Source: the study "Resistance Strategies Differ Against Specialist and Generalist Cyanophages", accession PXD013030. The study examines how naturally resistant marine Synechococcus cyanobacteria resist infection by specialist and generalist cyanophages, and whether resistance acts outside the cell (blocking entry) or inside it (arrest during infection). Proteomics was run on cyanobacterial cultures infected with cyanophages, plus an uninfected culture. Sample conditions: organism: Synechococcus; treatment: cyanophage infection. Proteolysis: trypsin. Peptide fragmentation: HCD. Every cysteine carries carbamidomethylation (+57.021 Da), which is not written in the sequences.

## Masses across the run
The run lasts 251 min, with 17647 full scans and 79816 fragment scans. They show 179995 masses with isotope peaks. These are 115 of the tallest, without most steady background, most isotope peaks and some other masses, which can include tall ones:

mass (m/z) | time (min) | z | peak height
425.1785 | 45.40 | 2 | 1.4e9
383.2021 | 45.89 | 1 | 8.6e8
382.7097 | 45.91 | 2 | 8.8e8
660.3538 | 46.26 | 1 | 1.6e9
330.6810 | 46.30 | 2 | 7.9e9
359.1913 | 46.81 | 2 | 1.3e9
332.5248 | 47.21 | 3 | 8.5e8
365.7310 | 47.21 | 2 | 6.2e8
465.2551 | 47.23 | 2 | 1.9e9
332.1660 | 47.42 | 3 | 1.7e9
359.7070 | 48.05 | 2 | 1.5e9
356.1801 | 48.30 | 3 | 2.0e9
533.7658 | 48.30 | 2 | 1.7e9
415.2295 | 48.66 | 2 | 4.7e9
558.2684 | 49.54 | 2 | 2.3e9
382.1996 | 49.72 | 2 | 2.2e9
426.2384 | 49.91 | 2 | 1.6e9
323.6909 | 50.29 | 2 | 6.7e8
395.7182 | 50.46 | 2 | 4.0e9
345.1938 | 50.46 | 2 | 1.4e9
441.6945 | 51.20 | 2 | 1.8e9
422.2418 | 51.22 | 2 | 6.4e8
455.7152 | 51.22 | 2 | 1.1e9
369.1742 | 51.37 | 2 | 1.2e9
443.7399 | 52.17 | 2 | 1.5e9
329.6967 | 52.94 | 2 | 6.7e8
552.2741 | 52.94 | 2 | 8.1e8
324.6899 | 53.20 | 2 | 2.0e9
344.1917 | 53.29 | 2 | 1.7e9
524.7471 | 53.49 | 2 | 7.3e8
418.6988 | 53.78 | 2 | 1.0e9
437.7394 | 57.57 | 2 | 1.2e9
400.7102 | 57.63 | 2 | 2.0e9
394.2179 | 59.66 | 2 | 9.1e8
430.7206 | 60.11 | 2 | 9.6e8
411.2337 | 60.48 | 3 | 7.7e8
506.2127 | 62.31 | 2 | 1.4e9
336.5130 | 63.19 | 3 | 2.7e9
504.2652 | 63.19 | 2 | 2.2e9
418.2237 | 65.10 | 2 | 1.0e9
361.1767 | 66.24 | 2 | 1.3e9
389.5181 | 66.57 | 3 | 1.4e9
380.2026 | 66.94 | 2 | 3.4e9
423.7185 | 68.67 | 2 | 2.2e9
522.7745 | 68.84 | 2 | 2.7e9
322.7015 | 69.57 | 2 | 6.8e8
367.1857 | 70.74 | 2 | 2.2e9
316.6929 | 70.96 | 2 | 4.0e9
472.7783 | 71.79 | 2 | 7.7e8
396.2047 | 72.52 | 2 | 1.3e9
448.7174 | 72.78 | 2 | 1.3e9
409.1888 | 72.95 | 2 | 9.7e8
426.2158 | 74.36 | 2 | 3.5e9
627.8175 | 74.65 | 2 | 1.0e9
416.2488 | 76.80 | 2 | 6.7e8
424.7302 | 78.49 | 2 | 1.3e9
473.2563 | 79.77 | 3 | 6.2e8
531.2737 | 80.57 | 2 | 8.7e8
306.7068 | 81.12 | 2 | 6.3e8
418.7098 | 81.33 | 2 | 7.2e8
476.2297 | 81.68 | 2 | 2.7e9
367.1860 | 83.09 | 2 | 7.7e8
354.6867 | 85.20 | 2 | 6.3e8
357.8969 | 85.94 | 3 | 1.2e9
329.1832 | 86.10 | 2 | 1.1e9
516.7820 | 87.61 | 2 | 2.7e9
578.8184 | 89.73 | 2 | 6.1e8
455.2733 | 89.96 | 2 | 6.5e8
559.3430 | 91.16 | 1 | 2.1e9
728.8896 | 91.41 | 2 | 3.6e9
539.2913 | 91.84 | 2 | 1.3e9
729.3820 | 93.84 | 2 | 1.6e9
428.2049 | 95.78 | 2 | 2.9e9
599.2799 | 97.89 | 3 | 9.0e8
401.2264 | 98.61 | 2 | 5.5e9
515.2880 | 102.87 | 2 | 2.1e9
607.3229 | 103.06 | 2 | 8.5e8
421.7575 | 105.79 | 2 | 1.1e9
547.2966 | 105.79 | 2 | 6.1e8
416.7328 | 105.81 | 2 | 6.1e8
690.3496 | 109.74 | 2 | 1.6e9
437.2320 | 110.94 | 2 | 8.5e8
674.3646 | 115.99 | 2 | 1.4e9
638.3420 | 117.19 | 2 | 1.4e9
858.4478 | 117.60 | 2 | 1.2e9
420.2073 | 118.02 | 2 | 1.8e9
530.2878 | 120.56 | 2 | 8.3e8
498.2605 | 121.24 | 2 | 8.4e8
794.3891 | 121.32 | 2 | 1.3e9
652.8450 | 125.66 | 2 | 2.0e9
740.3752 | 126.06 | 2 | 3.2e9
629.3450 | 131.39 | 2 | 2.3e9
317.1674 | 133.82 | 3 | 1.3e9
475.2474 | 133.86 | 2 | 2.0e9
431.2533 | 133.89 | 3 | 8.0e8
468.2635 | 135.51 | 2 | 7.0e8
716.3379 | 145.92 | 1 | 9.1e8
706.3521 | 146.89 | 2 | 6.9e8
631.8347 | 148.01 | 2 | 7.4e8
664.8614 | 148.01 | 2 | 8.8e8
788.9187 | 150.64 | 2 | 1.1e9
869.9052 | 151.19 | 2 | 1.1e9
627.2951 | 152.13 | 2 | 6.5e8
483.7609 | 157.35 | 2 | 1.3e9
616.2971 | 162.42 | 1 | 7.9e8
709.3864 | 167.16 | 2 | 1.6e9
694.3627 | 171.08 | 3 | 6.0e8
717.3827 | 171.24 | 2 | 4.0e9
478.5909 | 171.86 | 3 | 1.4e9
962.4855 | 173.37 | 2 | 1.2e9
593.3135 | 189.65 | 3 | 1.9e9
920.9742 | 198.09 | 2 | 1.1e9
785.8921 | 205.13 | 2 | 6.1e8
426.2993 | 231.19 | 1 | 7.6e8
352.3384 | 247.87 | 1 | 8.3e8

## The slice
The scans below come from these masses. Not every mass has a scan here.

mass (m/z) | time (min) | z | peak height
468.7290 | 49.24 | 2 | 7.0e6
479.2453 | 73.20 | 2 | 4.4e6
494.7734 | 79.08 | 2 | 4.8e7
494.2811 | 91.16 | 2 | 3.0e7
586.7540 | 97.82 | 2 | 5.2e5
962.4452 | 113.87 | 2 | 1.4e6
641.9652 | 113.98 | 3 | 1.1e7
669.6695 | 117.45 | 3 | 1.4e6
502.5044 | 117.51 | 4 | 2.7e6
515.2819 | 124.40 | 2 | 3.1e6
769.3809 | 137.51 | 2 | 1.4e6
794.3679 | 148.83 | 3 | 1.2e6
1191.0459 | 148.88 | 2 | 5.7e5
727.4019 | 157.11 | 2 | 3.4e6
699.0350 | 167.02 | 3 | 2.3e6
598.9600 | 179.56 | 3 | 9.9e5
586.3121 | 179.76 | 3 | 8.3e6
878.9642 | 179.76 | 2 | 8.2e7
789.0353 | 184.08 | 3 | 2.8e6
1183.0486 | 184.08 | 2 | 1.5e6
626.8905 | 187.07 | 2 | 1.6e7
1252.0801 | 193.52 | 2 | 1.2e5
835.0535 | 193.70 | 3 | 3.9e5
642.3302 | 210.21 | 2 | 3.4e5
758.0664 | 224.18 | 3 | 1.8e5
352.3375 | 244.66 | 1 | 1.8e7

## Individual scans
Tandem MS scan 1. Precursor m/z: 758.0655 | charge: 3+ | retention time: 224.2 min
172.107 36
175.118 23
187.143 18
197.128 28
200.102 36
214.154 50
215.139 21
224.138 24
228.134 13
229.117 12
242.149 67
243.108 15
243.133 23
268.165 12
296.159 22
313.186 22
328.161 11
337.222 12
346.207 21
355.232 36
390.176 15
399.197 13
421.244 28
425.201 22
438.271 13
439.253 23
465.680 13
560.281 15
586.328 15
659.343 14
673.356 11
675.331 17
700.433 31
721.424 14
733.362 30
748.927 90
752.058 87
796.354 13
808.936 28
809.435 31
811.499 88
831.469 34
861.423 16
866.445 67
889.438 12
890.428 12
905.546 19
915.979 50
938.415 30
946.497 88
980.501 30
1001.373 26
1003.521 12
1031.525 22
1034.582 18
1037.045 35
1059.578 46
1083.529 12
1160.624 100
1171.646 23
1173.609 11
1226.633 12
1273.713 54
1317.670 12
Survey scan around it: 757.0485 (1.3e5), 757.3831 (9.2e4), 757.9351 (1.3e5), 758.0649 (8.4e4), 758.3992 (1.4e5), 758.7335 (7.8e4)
Ranked matches: {"QALEVDSSSALHEALGLYAGLK": "good"}
Peak annotations:
  172.107 a2
  200.102 b2
  242.149 internal ALG
  296.159 b3-NH3
  313.186 b3
  355.232 internal ALGL
  425.201 b4-NH3
  586.328 y11(2+)
  721.424 y7
  752.058 p-H2O(3+)
  808.936 y16(2+)
  809.435 y16(2+)+i
  861.423 b17(2+)
  866.445 y17(2+)
  905.546 y9
  915.979 y18(2+)
  980.501 y19(2+)
  1034.582 y10
  1037.045 y20(2+)
  1083.529 b11-H2O
  1171.646 y11

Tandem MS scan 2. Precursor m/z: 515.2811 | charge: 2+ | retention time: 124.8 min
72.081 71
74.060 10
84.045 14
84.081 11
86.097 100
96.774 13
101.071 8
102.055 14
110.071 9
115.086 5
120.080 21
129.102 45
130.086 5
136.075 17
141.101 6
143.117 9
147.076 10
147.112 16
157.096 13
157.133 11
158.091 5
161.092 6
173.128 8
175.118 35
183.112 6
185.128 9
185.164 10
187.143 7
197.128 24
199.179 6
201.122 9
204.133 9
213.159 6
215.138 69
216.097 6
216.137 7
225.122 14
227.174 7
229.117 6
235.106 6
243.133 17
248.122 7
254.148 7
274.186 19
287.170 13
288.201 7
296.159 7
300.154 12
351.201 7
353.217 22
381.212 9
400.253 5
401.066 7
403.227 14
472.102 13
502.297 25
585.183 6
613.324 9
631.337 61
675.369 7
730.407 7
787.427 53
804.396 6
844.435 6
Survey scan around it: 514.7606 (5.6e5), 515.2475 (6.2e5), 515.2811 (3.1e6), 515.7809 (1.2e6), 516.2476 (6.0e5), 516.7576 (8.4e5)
Ranked matches: {"ELGVEVEVR": "firm"}
Peak annotations:
  72.081 imm V
  84.045 imm E-H2O
  86.097 imm L/I
  102.055 a1
  129.102 internal GV-CO
  157.096 internal GV
  158.091 y1-NH3
  175.118 y1
  201.122 internal VE-CO
  215.138 a2
  225.122 b2-H2O
  229.117 internal VE
  243.133 b2
  274.186 y2
  300.154 b3
  381.212 b4-H2O
  403.227 y3
  502.297 y4
  613.324 y5-H2O
  631.337 y5
  730.407 y6
  787.427 y7

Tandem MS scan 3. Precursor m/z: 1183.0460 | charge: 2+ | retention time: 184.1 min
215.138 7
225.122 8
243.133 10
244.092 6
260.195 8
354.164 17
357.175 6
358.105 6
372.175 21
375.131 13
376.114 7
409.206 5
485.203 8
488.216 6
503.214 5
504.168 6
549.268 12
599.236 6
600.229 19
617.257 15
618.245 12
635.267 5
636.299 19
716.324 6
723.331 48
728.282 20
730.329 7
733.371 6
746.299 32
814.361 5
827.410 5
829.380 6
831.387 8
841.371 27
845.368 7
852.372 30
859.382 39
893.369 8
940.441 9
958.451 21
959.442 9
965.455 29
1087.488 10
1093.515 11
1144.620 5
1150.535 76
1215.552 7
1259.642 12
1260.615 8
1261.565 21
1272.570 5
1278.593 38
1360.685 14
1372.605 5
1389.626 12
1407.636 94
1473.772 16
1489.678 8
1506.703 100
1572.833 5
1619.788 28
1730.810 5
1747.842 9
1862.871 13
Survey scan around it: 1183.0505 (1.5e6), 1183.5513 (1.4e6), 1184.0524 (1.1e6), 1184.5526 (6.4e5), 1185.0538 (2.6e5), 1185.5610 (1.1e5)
Ranked matches: {"ELEMDQIVEQGQLESSCEIK": "firm"}
Peak annotations:
  215.138 a2
  225.122 b2-H2O
  243.133 b2
  244.092 internal DQ
  260.195 y2
  354.164 b3-H2O
  357.175 internal DQI
  358.105 internal EMD-H2O
  372.175 b3
  375.131 internal MDQ
  376.114 internal EMD
  485.203 b4-H2O
  488.216 internal MDQI
  503.214 b4
  549.268 y4
  600.229 b5-H2O
  618.245 b5
  636.299 y5
  723.331 y6
  728.282 b6-H2O
  746.299 b6
  831.387 a7
  841.371 b7-H2O
  852.372 y7
  859.382 b7
  940.441 b8-H2O
  958.451 b8
  965.455 y8
  1087.488 b9
  1093.515 y9
  1150.535 y10
  1215.552 b10
  1261.565 y11-NH3
  1272.570 b11
  1278.593 y11
  1389.626 y12-H2O
  1407.636 y12
  1489.678 y13-NH3
  1506.703 y13
  1619.788 y14
  1730.810 y15-NH3
  1747.842 y15
  1862.871 y16

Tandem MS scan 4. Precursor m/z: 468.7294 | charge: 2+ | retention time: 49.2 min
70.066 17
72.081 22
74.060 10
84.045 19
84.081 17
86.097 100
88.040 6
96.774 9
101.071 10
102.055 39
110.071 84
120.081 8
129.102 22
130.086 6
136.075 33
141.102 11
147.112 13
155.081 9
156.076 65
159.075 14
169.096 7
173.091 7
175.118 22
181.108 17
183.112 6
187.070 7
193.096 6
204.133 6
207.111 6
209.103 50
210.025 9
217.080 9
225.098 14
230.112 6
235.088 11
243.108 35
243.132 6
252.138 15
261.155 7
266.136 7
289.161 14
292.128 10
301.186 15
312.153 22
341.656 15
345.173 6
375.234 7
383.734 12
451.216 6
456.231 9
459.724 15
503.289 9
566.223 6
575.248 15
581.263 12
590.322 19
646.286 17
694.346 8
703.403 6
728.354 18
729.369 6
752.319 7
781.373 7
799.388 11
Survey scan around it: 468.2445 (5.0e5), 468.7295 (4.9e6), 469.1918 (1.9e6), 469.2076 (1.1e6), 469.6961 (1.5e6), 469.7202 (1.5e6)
Ranked matches: {"HAAETALSH": "firm"}
Peak annotations:
  74.060 imm T
  84.045 imm E-H2O
  86.097 imm L/I
  102.055 imm E
  110.071 imm H
  155.081 internal TA-H2O
  156.076 y1
  173.091 internal TA
  181.108 a2
  209.103 b2
  225.098 y2-H2O
  243.108 y2
  459.724 p-H2O(2+)
  581.263 b6
  694.346 b7
  728.354 y7
  781.373 b8
  799.388 y8

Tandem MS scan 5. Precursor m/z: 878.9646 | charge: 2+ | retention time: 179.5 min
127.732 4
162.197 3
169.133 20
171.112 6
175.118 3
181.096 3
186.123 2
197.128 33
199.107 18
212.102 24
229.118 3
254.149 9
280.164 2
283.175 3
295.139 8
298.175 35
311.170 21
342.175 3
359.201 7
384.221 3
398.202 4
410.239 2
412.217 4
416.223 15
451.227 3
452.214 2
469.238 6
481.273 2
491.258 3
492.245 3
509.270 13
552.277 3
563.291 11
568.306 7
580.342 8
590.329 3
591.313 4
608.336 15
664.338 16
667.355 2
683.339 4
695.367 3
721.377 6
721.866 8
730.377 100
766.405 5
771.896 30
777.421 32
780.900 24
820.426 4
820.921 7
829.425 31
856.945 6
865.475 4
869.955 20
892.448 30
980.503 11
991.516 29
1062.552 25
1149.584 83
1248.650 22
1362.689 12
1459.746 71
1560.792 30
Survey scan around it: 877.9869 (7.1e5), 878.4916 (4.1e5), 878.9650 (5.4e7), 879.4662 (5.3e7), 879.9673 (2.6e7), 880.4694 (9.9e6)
Ranked matches: {"VPTPNVSAVDLTFGPSR": "firm"}
Peak annotations:
  169.133 a2
  171.112 internal AV
  175.118 y1
  181.096 internal PT-H2O
  197.128 b2
  199.107 internal PT
  212.102 internal PN
  229.118 internal DL
  280.164 b3-H2O
  298.175 b3
  311.170 internal PNV
  342.175 y3-NH3
  359.201 y3
  398.202 internal PNVS
  412.217 internal TPNV
  416.223 y4
  469.238 internal PNVSA
  481.273 a5
  491.258 b5-H2O
  492.245 b5-NH3
  509.270 b5
  563.291 y5
  568.306 internal PNVSAV
  580.342 a6
  590.329 b6-H2O
  591.313 b6-NH3
  608.336 b6
  664.338 y6
  695.367 b7
  721.377 y14-H2O(2+)
  721.866 y14-NH3(2+)
  730.377 y14(2+)
  766.405 b8
  771.896 y15-H2O(2+)
  777.421 y7
  780.900 y15(2+)
  820.426 y16-H2O(2+)
  820.921 y16-NH3(2+)
  829.425 y16(2+)
  865.475 b9
  869.955 p-H2O(2+)
  892.448 y8
  980.503 b10
  991.516 y9
  1062.552 y10
  1149.584 y11
  1248.650 y12
  1362.689 y13
  1459.746 y14
  1560.792 y15

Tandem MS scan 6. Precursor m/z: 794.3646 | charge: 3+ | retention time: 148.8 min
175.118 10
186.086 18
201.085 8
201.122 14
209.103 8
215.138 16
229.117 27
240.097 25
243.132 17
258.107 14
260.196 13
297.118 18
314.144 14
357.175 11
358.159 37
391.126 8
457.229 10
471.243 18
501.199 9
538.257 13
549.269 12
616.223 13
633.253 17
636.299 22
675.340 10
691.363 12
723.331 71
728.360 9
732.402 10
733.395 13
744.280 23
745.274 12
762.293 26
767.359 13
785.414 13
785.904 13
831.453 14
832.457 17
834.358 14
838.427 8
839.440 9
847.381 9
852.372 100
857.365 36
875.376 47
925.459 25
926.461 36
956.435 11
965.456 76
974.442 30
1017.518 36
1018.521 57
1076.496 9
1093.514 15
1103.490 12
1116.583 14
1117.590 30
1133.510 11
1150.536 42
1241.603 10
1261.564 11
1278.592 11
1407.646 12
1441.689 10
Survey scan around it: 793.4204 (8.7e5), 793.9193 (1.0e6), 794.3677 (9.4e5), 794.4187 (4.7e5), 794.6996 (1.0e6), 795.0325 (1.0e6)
Relative to scan 3, the neutral mass is about 15.99 Da heavier. Shared peaks include that scan's y5, y6, y7, y8, y9, y10, y11 and y12. Moved by the same mass: scan 3's b6 to 762.293, b7 to 875.376, b8 to 974.442, b9 to 1103.490.
Ranked matches: {"ELEM[+15.9949]DQIVEQGQLESSCEIK": "firm"}
Peak annotations:
  186.086 internal QG
  201.122 internal VE-CO
  215.138 a2
  229.117 internal VE
  240.097 internal EQ-H2O
  243.132 b2
  258.107 internal EQ
  260.196 y2
  314.144 internal QGQ
  357.175 internal DQI
  391.126 internal M[+15.9949]DQ
  501.199 b4-H2O
  538.257 y9-H2O(2+)
  549.269 y4
  616.223 b5-H2O
  636.299 y5
  723.331 y6
  744.280 b6-H2O
  745.274 b6-NH3
  762.293 b6
  834.358 y7-H2O
  847.381 a7
  852.372 y7
  857.365 b7-H2O
  875.376 b7
  956.435 b8-H2O
  965.456 y8
  974.442 b8
  1076.496 y9-NH3
  1093.514 y9
  1103.490 b9
  1133.510 y10-NH3
  1150.536 y10
  1261.564 y11-NH3
  1278.592 y11
  1407.646 y12

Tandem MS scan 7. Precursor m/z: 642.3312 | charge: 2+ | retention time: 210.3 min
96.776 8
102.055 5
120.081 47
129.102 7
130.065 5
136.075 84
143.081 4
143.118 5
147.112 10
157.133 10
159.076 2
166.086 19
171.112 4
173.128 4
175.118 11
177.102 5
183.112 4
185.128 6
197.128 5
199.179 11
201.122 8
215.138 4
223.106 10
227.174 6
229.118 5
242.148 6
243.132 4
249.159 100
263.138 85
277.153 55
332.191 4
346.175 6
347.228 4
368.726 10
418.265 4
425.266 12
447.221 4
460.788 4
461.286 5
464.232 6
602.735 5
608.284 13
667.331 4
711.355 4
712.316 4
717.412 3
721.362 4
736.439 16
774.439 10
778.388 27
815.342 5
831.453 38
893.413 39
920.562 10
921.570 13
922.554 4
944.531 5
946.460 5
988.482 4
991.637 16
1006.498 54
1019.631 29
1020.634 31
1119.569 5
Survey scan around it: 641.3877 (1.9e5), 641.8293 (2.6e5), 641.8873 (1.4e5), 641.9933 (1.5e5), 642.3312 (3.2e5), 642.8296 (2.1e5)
Ranked matches: {"YLIDGLGSWMK selected as M+1": "firm"}
Peak annotations:
  129.102 y1-H2O
  136.075 imm Y
  143.118 internal GL-CO
  147.112 y1
  171.112 internal GL
  199.179 internal LI-CO
  201.122 internal ID-CO
  227.174 internal LI
  229.118 internal ID
  249.159 a2
  277.153 b2
  464.232 y3
  608.284 y5
  721.362 y6
  778.388 y7
  893.413 y8
  988.482 y9-H2O
  1006.498 y9
  1119.569 y10

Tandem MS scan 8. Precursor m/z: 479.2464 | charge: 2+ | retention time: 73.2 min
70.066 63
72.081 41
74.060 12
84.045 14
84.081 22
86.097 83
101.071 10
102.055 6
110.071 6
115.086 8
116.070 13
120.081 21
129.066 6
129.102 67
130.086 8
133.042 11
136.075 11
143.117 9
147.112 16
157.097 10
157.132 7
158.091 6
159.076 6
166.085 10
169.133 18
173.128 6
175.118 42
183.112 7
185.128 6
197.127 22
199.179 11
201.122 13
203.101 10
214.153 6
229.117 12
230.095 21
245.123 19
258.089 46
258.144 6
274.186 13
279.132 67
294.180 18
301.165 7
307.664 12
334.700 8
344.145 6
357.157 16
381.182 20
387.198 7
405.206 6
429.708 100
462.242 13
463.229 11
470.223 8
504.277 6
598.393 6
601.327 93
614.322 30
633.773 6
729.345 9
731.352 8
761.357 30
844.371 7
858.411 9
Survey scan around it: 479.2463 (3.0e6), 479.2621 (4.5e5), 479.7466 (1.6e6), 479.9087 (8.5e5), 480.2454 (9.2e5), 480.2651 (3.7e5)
Ranked matches: {"VPCPVTER": "firm"}
Peak annotations:
  70.066 imm P
  72.081 imm V
  74.060 imm T
  84.045 imm E-H2O
  102.055 imm E
  133.042 imm C(cam)
  158.091 y1-NH3
  169.133 a2
  175.118 y1
  197.127 b2
  301.165 y5(2+)
  357.157 b3
  381.182 y6(2+)
  387.198 y3-H2O
  405.206 y3
  429.708 y7(2+)
  504.277 y4
  601.327 y5
  761.357 y6
  858.411 y7

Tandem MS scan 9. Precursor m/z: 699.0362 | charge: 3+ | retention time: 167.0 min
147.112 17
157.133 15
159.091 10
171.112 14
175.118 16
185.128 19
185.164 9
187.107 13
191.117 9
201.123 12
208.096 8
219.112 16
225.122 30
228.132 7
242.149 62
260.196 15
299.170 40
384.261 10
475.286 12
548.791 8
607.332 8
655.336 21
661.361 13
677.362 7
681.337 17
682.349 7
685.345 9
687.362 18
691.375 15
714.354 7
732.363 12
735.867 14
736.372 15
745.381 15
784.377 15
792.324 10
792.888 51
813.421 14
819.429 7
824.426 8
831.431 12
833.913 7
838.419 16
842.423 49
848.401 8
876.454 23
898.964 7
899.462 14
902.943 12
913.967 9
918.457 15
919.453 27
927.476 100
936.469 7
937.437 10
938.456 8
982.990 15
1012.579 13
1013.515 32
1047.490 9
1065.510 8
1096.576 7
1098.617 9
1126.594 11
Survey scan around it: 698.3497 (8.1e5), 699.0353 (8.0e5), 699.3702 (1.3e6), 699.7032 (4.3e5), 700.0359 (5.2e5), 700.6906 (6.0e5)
Ranked matches: {"LQGLVNTDQLHSQWSQLK": "firm"}
Peak annotations:
  147.112 y1
  159.091 imm W
  171.112 internal GL
  225.122 b2-NH3
  242.149 b2
  260.196 y2
  299.170 b3
  475.286 y4
  661.361 y5
  685.345 y11(2+)
  735.867 y12(2+)
  736.372 y12(2+)+i
  784.377 y13-NH3(2+)
  792.888 y13(2+)
  833.913 y14-NH3(2+)
  842.423 y14(2+)
  876.454 y7
  898.964 y15(2+)
  899.462 y15(2+)+i
  918.457 b16(2+)
  927.476 y16(2+)
  982.990 y17-NH3(2+)
  1013.515 y8
  1126.594 y9

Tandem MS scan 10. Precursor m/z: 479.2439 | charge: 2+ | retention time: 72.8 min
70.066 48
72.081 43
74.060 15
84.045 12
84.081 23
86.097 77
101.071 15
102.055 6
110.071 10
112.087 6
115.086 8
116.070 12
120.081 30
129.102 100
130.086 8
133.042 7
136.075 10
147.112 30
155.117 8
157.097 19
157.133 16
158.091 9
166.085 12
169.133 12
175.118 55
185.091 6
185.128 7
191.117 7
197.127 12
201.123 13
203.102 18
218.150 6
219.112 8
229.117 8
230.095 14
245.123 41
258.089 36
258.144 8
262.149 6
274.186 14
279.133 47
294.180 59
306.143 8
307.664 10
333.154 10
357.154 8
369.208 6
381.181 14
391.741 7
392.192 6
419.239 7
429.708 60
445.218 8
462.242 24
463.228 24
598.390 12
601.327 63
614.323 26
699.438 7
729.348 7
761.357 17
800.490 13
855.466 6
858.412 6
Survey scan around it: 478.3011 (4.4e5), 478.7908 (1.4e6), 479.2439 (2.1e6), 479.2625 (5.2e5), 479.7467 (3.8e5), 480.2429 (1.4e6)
Same precursor as scan 8 and at about the same time. The peaks in common include scan 8's b2, b3, y1, y5, y6, y6(2+), y7 and y7(2+).
Ranked matches: {"VPCPVTER": "firm"}
Peak annotations:
  70.066 imm P
  72.081 imm V
  74.060 imm T
  84.045 imm E-H2O
  102.055 imm E
  112.087 imm R-NH3
  133.042 imm C(cam)
  158.091 y1-NH3
  169.133 a2
  175.118 y1
  197.127 b2
  357.154 b3
  381.181 y6(2+)
  429.708 y7(2+)
  601.327 y5
  761.357 y6
  858.412 y7

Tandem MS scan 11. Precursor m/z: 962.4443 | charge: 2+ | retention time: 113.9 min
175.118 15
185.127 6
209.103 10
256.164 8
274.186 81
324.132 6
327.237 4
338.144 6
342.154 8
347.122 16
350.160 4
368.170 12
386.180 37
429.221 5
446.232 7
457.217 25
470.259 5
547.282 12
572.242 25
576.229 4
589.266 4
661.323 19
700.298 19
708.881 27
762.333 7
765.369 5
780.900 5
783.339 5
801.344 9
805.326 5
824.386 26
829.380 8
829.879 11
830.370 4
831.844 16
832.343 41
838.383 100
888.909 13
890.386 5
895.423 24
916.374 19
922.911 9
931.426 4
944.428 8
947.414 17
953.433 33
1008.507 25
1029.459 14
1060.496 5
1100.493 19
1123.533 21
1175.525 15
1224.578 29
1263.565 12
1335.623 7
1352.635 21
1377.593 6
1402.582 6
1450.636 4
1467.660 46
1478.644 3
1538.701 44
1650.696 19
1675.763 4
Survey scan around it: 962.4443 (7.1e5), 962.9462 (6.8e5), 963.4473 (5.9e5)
Ranked matches: {"FTHADQTDLAYNTGDVR": "firm"}
Peak annotations:
  175.118 y1
  185.127 internal LA
  209.103 internal HA
  274.186 y2
  368.170 b3-H2O
  386.180 b3
  429.221 a4
  446.232 y4
  457.217 b4
  547.282 y5
  572.242 b5
  661.323 y6
  700.298 b6
  783.339 b7-H2O
  801.344 b7
  824.386 y7
  829.380 y15-H2O(2+)
  829.879 y15-H2O(2+)+i
  838.383 y15(2+)
  888.909 y16(2+)
  895.423 y8
  916.374 b8
  953.433 p-H2O(2+)
  1008.507 y9
  1029.459 b9
  1100.493 b10
  1123.533 y10
  1224.578 y11
  1263.565 b11
  1335.623 y12-NH3
  1352.635 y12
  1377.593 b12
  1450.636 y13-NH3
  1467.660 y13
  1478.644 b13
  1538.701 y14
  1650.696 b15
  1675.763 y15

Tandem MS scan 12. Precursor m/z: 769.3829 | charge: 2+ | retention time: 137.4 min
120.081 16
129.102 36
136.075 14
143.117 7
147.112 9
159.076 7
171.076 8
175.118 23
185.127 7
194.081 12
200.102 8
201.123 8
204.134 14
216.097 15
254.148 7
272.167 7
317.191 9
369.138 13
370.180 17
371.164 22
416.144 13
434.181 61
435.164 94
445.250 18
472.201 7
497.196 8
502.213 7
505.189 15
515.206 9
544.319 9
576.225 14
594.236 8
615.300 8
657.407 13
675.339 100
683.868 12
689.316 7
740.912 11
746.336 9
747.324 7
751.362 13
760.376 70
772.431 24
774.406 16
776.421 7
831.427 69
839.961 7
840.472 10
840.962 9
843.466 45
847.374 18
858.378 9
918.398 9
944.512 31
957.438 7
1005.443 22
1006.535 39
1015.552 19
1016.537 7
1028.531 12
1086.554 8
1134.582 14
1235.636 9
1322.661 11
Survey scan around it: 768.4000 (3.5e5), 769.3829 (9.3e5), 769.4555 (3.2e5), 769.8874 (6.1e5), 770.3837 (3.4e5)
Ranked matches: {"QSSTQYADLVQAAR": "firm"}
Peak annotations:
  136.075 imm Y
  175.118 y1
  216.097 b2
  317.191 y3
  445.250 y4
  515.206 b5-NH3
  544.319 y5
  657.407 y6
  760.376 p-H2O(2+)
  772.431 y7
  843.466 y8
  1006.535 y9
  1134.582 y10
  1235.636 y11
  1322.661 y12

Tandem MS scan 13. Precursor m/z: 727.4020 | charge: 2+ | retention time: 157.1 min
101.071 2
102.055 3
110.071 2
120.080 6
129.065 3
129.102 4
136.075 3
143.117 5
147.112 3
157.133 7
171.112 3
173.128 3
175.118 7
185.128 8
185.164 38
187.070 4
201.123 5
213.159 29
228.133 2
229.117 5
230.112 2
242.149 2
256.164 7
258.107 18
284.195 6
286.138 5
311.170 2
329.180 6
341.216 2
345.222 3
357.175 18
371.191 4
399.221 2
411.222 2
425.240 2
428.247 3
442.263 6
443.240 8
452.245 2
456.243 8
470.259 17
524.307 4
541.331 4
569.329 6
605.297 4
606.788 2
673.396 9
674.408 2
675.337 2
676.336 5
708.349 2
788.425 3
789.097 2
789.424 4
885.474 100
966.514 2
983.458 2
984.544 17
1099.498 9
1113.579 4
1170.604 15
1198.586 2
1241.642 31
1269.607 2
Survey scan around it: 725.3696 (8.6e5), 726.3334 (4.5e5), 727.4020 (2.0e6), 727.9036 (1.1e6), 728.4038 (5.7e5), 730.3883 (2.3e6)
Ranked matches: {"IVAGEVPDSLQGLR": "firm"}
Peak annotations:
  101.071 imm Q
  102.055 imm E
  129.065 internal AG
  143.117 internal VA-CO
  171.112 internal VA
  173.128 internal SL-CO
  175.118 y1
  185.164 a2
  187.070 internal GE
  201.123 internal SL
  213.159 b2
  228.133 internal VAG
  229.117 internal EV
  242.149 internal LQ
  258.107 internal AGE
  284.195 b3
  286.138 internal GEV
  311.170 internal SLQ-H2O
  329.180 internal SLQ
  341.216 b4
  345.222 y3
  357.175 internal VAGE
  442.263 a5
  443.240 y8(2+)
  452.245 b5-H2O
  470.259 b5
  541.331 a6
  569.329 b6
  673.396 y6
  788.425 y7
  885.474 y8
  984.544 y9
  1113.579 y10
  1170.604 y11
  1241.642 y12

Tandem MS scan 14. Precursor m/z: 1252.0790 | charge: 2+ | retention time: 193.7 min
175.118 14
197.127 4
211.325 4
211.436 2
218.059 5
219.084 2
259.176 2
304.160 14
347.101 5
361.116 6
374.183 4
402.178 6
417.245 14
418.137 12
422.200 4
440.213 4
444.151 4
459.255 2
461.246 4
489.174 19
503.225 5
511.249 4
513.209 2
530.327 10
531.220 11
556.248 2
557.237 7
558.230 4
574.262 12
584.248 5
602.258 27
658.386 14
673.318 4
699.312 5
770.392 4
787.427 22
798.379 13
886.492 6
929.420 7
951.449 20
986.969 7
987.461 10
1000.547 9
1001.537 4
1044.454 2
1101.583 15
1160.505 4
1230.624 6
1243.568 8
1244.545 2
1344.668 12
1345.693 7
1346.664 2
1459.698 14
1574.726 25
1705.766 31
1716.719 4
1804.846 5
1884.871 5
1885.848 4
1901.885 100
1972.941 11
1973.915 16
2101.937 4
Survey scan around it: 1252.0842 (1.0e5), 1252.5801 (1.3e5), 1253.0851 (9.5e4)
Ranked matches: {"LAGCEAPVMDDNETNVEQLLER": "firm"}
Peak annotations:
  175.118 y1
  197.127 internal PV
  218.059 internal GC
  304.160 y2
  347.101 internal GCE
  361.116 internal CEA
  374.183 a4
  402.178 b4
  417.245 y3
  418.137 internal AGCE
  503.225 a5
  513.209 b5-H2O
  530.327 y4
  531.220 b5
  574.262 a6
  584.248 b6-H2O
  602.258 b6
  658.386 y5
  699.312 b7
  770.392 y6-NH3
  787.427 y6
  798.379 b8
  886.492 y7
  929.420 b9
  951.449 y16(2+)
  986.969 y17(2+)
  1000.547 y8
  1044.454 b10
  1101.583 y9
  1230.624 y10
  1243.568 p-NH3(2+)
  1344.668 y11
  1459.698 y12
  1574.726 y13
  1705.766 y14
  1716.719 b16
  1804.846 y15
  1884.871 y16-NH3
  1901.885 y16
  1972.941 y17
  2101.937 y18

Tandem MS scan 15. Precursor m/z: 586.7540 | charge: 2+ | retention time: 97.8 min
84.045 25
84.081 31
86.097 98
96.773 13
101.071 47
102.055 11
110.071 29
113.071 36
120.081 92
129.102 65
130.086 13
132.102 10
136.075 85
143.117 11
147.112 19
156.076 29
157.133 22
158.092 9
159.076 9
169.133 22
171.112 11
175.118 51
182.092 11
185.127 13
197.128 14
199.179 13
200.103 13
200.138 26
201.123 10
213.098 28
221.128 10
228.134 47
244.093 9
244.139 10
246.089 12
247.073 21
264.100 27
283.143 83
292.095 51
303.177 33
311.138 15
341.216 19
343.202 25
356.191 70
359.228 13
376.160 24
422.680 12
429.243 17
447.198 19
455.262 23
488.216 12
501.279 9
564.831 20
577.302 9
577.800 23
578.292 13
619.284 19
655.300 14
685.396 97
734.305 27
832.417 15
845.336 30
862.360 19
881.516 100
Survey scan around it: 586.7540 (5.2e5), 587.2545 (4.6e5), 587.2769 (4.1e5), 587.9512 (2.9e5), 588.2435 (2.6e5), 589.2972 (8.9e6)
Ranked matches: {"FYQDTAAYGH": "firm"}
Peak annotations:
  84.045 imm Q-NH3
  101.071 imm Q
  110.071 imm H
  120.081 imm F
  136.075 imm Y
  156.076 y1
  213.098 y2
  283.143 a2
  311.138 b2
  376.160 y3
  422.680 y8-H2O(2+)
  447.198 y4
  619.284 y6
  734.305 y7
  845.336 y8-NH3
  862.360 y8

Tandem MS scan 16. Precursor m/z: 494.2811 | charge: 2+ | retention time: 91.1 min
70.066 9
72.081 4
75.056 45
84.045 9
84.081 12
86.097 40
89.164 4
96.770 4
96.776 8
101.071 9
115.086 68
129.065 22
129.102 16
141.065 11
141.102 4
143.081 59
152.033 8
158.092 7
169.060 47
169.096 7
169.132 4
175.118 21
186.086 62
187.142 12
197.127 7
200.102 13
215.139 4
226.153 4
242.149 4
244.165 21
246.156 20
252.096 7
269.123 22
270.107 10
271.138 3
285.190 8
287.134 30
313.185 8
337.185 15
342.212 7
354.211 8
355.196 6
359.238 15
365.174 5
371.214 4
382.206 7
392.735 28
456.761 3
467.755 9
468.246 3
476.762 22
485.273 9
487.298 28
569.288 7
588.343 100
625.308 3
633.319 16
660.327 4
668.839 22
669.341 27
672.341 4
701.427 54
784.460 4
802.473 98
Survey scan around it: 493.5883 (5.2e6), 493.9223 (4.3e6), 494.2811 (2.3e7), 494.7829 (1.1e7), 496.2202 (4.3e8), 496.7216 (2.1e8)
Ranked matches: {"GQTLTQIAR": "firm"}
Peak annotations:
  84.045 imm Q-NH3
  86.097 imm L/I
  101.071 imm Q
  158.092 a2
  169.060 b2-NH3
  175.118 y1
  186.086 b2
  187.142 internal TL-CO
  197.127 internal TL-H2O
  215.139 internal TL
  242.149 internal QI
  246.156 y2
  269.123 b3-H2O
  270.107 b3-NH3
  287.134 b3
  313.185 internal QIA
  342.212 y3-NH3
  359.238 y3
  382.206 b4-H2O
  392.735 y7-H2O(2+)
  456.761 y8-H2O(2+)
  485.273 p-H2O(2+)
  487.298 y4
  588.343 y5
  701.427 y6
  784.460 y7-H2O
  802.473 y7

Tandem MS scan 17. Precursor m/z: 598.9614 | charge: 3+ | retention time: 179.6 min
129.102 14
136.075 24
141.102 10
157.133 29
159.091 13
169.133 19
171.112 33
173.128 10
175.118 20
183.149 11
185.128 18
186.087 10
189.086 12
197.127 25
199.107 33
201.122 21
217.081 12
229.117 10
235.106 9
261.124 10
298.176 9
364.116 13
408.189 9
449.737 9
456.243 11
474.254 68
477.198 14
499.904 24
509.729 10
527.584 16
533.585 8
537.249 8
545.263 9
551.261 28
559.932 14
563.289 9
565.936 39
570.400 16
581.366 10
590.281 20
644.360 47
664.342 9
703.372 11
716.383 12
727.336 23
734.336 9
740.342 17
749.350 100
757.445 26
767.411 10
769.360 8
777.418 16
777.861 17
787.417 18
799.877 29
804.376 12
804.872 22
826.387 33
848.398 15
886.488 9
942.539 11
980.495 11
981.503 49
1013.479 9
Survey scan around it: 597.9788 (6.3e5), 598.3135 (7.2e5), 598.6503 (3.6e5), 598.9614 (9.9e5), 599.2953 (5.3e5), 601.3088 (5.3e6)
Ranked matches: {"VPTPNVSAVDLTFGPSR with a calcium ion in place of two protons (+37.947 Da) (unlocalised)": "tentative"}
Peak annotations:
  169.133 a2
  175.118 y1
  197.127 b2
  298.176 b3
  499.904 y14(3+)
  533.585 y15(3+)
  563.289 y5
  565.936 y16(3+)
  664.342 y6
  740.342 y14-H2O(2+)
  749.350 y14(2+)
  777.418 y7
  799.877 y15(2+)
  848.398 y16(2+)

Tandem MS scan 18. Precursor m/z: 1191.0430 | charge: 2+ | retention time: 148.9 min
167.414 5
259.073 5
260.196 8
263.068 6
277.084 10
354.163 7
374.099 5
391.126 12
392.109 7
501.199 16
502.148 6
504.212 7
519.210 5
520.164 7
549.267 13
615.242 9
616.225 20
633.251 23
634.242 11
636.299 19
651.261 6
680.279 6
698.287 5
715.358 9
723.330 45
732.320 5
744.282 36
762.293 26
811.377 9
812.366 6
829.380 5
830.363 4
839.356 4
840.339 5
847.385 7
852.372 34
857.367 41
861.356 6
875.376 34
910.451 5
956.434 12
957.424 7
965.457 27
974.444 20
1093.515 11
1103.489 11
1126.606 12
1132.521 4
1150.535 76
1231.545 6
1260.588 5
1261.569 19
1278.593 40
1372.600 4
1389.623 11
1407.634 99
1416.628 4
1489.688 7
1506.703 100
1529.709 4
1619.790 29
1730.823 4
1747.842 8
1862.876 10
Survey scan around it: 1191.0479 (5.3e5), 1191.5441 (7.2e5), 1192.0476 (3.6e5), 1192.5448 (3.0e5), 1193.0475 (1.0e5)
The same neutral mass as scan 6, in a different charge state and at about the same time. Recurring here: that scan's y5, y6, y7, y8, y9, y10, y11 and y12.
Ranked matches: {"ELEM[+15.9949]DQIVEQGQLESSCEIK": "firm"}
Peak annotations:
  259.073 internal EM[+15.9949]-H2O
  260.196 y2
  263.068 internal M[+15.9949]D
  277.084 internal EM[+15.9949]
  354.163 b3-H2O
  374.099 internal EM[+15.9949]D-H2O
  391.126 internal M[+15.9949]DQ
  392.109 internal EM[+15.9949]D
  501.199 b4-H2O
  504.212 internal M[+15.9949]DQI
  519.210 b4
  520.164 internal EM[+15.9949]DQ
  549.267 y4
  616.225 b5-H2O
  634.242 b5
  636.299 y5
  723.330 y6
  744.282 b6-H2O
  762.293 b6
  811.377 b7-CH4SO
  847.385 a7
  852.372 y7
  857.367 b7-H2O
  875.376 b7
  910.451 b8-CH4SO
  956.434 b8-H2O
  957.424 b8-NH3
  965.457 y8
  974.444 b8
  1093.515 y9
  1103.489 b9
  1132.521 y10-H2O
  1150.535 y10
  1231.545 b10
  1260.588 y11-H2O
  1261.569 y11-NH3
  1278.593 y11
  1389.623 y12-H2O
  1407.634 y12
  1416.628 b12
  1489.688 y13-NH3
  1506.703 y13
  1529.709 b13
  1619.790 y14
  1730.823 y15-NH3
  1747.842 y15
  1862.876 y16

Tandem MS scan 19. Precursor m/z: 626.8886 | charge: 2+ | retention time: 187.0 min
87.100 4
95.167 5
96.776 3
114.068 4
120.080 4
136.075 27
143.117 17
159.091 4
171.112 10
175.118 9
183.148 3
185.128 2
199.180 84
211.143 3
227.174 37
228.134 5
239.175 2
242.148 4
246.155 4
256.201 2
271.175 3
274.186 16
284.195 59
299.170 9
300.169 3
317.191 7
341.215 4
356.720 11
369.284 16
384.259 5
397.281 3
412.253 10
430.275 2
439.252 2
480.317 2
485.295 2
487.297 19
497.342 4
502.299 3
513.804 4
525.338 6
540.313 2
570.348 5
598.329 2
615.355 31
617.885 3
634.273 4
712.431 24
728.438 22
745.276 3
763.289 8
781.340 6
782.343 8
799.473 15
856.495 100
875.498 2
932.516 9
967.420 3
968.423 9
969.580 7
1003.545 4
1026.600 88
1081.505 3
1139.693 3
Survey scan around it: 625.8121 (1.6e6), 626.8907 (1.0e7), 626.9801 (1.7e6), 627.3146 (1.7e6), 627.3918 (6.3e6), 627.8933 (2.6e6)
Ranked matches: {"IIGIGAIQGLAAR": "firm"}
Peak annotations:
  143.117 internal IG-CO
  171.112 internal IG
  175.118 y1
  185.128 internal AI
  199.180 a2
  227.174 b2
  228.134 internal GIG
  242.148 internal IQ
  246.155 y2
  256.201 a3
  284.195 b3
  299.170 internal IQG
  300.169 y3-NH3
  317.191 y3
  341.215 internal IGIG
  369.284 a4
  397.281 b4
  412.253 internal IQGL
  430.275 y4
  485.295 y10(2+)
  487.297 y5
  497.342 a6
  513.804 y11(2+)
  525.338 b6
  570.348 y12(2+)
  598.329 y6-NH3
  615.355 y6
  617.885 p-H2O(2+)
  728.438 y7
  799.473 y8
  856.495 y9
  969.580 y10
  1026.600 y11
  1139.693 y12

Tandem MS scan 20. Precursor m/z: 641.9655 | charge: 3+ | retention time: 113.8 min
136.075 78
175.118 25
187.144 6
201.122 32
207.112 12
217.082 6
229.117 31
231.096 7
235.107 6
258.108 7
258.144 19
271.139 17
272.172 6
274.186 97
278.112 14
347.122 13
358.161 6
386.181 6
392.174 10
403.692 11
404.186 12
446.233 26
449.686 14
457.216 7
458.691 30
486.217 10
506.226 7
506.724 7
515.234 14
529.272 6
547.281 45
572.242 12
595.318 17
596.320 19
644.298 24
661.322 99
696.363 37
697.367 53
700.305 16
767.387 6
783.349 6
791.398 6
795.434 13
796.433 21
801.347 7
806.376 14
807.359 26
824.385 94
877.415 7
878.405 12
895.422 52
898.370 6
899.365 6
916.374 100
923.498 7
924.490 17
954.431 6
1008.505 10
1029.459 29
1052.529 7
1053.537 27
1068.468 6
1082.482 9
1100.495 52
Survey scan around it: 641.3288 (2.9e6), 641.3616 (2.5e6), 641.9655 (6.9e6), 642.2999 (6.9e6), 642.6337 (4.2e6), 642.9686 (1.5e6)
The same neutral mass as scan 11, in a different charge state and at about the same time. The peaks in common include that scan's y1, y2, y4, y5, y6, y7, y8 and y9.
Ranked matches: {"FTHADQTDLAYNTGDVR": "firm"}
Peak annotations:
  136.075 imm Y
  175.118 y1
  207.112 internal AY-CO
  217.082 internal TD
  235.107 internal AY
  274.186 y2
  278.112 internal YN
  386.181 b3
  392.174 b7-H2O(2+)
  403.692 y7-H2O(2+)
  404.186 y7-NH3(2+)
  446.233 y4
  449.686 b8-H2O(2+)
  457.216 b4
  458.691 b8(2+)
  506.226 b9-H2O(2+)
  506.724 b9-NH3(2+)
  515.234 b9(2+)
  529.272 y5-H2O
  547.281 y5
  572.242 b5
  644.298 y6-NH3
  661.322 y6
  700.305 b6
  801.347 b7
  806.376 y7-H2O
  807.359 y7-NH3
  824.385 y7
  877.415 y8-H2O
  895.422 y8
  898.370 b8-H2O
  899.365 b8-H2O+i
  916.374 b8
  1008.505 y9
  1029.459 b9
  1082.482 b10-H2O
  1100.495 b10
Probable co-eluting peptide: VEEQVTGSYLR (2+, m/z 640.83): b2 229.117, b3 358.161, b4 486.217, y5 595.318, y6 696.363, y7 795.434, y9 1052.529

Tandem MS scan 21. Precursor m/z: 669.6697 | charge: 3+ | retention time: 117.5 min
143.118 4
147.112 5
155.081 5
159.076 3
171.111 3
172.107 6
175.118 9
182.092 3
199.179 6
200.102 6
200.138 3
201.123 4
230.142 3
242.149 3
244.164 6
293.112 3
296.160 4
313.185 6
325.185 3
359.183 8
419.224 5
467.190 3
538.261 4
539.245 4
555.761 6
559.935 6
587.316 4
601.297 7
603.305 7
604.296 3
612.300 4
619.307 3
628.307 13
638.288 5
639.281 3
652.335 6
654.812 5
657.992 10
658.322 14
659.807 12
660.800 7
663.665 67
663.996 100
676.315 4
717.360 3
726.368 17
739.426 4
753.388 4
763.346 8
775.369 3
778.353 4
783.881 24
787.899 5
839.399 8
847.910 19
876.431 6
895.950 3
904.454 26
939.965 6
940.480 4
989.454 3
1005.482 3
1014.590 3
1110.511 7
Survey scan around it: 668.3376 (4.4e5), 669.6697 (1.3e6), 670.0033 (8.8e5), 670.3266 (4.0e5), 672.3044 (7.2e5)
Ranked matches: {"QALQDLHQQLDEEQRR": "firm"}
Peak annotations:
  172.107 a2
  175.118 y1
  182.092 b2-H2O
  200.102 b2
  230.142 y3(2+)
  242.149 internal LQ
  296.160 b3-NH3
  313.185 b3
  359.183 y5(2+)
  538.261 b5-H2O
  539.245 b5-NH3
  601.297 y9(2+)
  603.305 y14(3+)
  663.665 p-H2O(3+)
  663.996 p-NH3(3+)
  717.360 y5
  726.368 y11(2+)
  775.369 y12-NH3(2+)
  783.881 y12(2+)
  839.399 y13-NH3(2+)
  847.910 y13(2+)
  904.454 y14(2+)
  939.965 y15(2+)

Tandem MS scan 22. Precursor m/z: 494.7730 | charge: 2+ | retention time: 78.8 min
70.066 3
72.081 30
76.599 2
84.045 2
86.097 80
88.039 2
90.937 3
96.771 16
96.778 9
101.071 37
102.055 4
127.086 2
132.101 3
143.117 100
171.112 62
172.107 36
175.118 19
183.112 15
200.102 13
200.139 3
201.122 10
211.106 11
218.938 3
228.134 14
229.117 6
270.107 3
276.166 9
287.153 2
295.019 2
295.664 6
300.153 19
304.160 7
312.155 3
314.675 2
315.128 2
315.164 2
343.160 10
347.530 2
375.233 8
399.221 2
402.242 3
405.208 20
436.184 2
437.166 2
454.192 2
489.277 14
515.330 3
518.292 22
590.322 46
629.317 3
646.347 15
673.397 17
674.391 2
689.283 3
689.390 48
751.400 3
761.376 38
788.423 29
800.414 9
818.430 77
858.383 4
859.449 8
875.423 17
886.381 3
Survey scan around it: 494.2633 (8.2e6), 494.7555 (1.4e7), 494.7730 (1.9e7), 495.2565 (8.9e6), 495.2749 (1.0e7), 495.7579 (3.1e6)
Ranked matches: {"AVEVTNVTR": "firm"}
Peak annotations:
  72.081 imm V
  84.045 imm E-H2O
  102.055 imm E
  143.117 a2
  171.112 b2
  175.118 y1
  183.112 internal VT-H2O
  201.122 internal VT
  211.106 internal VE-H2O
  229.117 internal VE
  276.166 y2
  287.153 y5-NH3(2+)
  295.664 y5(2+)
  300.153 b3
  315.164 internal VTN
  375.233 y3
  399.221 b4
  489.277 y4
  590.322 y5
  689.390 y6
  800.414 y7-H2O
  818.430 y7
Probable co-eluting peptide: LNDQLTER (2+, m/z 494.76): b2 228.134, y2 304.160, b3 343.160, y3 405.208, y4 518.292, y5 646.347, y6 761.376

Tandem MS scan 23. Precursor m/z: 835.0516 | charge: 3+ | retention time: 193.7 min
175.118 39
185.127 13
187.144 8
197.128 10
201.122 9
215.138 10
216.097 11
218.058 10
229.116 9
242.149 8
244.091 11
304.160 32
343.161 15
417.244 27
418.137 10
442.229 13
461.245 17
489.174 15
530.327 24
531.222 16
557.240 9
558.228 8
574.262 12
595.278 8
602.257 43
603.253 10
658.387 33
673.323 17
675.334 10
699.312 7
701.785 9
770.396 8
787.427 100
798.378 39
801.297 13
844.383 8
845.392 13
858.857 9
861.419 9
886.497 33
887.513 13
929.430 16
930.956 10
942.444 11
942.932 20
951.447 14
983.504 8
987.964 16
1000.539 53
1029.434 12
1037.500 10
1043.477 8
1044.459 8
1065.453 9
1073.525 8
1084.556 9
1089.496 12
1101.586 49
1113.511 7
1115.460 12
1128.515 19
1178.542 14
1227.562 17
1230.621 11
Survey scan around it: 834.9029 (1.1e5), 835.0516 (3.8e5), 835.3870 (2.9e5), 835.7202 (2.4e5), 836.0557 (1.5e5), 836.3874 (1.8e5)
The same neutral mass as scan 14, at another charge and at about the same time. The peaks in common include that scan's y4, y5, y6, y7, y8, y9, y10 and y16(2+).
Ranked matches: {"LAGCEAPVMDDNETNVEQLLER": "firm"}
Peak annotations:
  175.118 y1
  185.127 b2
  197.128 internal PV
  201.122 internal VE-CO
  216.097 internal TN
  218.058 internal GC
  229.116 internal VE
  242.149 b3
  244.091 internal NE
  304.160 y2
  343.161 internal NVE
  417.244 y3
  418.137 internal AGCE
  530.327 y4
  531.222 b5
  574.262 a6
  602.257 b6
  658.387 y5
  699.312 b7
  770.396 y6-NH3
  787.427 y6
  798.378 b8
  844.383 y14-H2O(2+)
  886.497 y7
  942.444 y16-H2O(2+)
  942.932 y16-NH3(2+)
  951.447 y16(2+)
  983.504 y8-NH3
  1000.539 y8
  1084.556 y9-NH3
  1101.586 y9
  1230.621 y10

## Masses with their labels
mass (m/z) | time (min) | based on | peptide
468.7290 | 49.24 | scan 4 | HAAETALSH
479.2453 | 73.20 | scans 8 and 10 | VPCPVTER
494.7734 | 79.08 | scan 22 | AVEVTNVTR
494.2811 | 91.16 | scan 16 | GQTLTQIAR
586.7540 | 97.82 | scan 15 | FYQDTAAYGH
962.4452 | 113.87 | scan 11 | FTHADQTDLAYNTGDVR
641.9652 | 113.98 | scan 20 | FTHADQTDLAYNTGDVR
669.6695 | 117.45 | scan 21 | QALQDLHQQLDEEQRR
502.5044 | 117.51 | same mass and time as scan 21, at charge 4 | QALQDLHQQLDEEQRR
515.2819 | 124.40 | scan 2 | ELGVEVEVR
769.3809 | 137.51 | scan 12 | QSSTQYADLVQAAR
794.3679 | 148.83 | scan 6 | ELEM[+15.9949]DQIVEQGQLESSCEIK
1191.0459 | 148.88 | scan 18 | ELEM[+15.9949]DQIVEQGQLESSCEIK
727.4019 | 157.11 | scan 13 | IVAGEVPDSLQGLR
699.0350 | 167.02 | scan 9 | LQGLVNTDQLHSQWSQLK
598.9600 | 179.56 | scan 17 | VPTPNVSAVDLTFGPSR and a calcium ion in place of two protons (+37.947 Da), position not fixed by the fragments (only a guess)
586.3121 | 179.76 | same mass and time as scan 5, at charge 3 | VPTPNVSAVDLTFGPSR
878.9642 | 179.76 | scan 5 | VPTPNVSAVDLTFGPSR
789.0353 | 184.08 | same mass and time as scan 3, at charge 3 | ELEMDQIVEQGQLESSCEIK
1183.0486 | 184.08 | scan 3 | ELEMDQIVEQGQLESSCEIK
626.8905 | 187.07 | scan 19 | IIGIGAIQGLAAR
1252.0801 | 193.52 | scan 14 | LAGCEAPVMDDNETNVEQLLER
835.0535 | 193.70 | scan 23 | LAGCEAPVMDDNETNVEQLLER
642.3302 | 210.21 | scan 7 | YLIDGLGSWMK selected as M+1
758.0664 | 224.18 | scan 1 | QALEVDSSSALHEALGLYAGLK
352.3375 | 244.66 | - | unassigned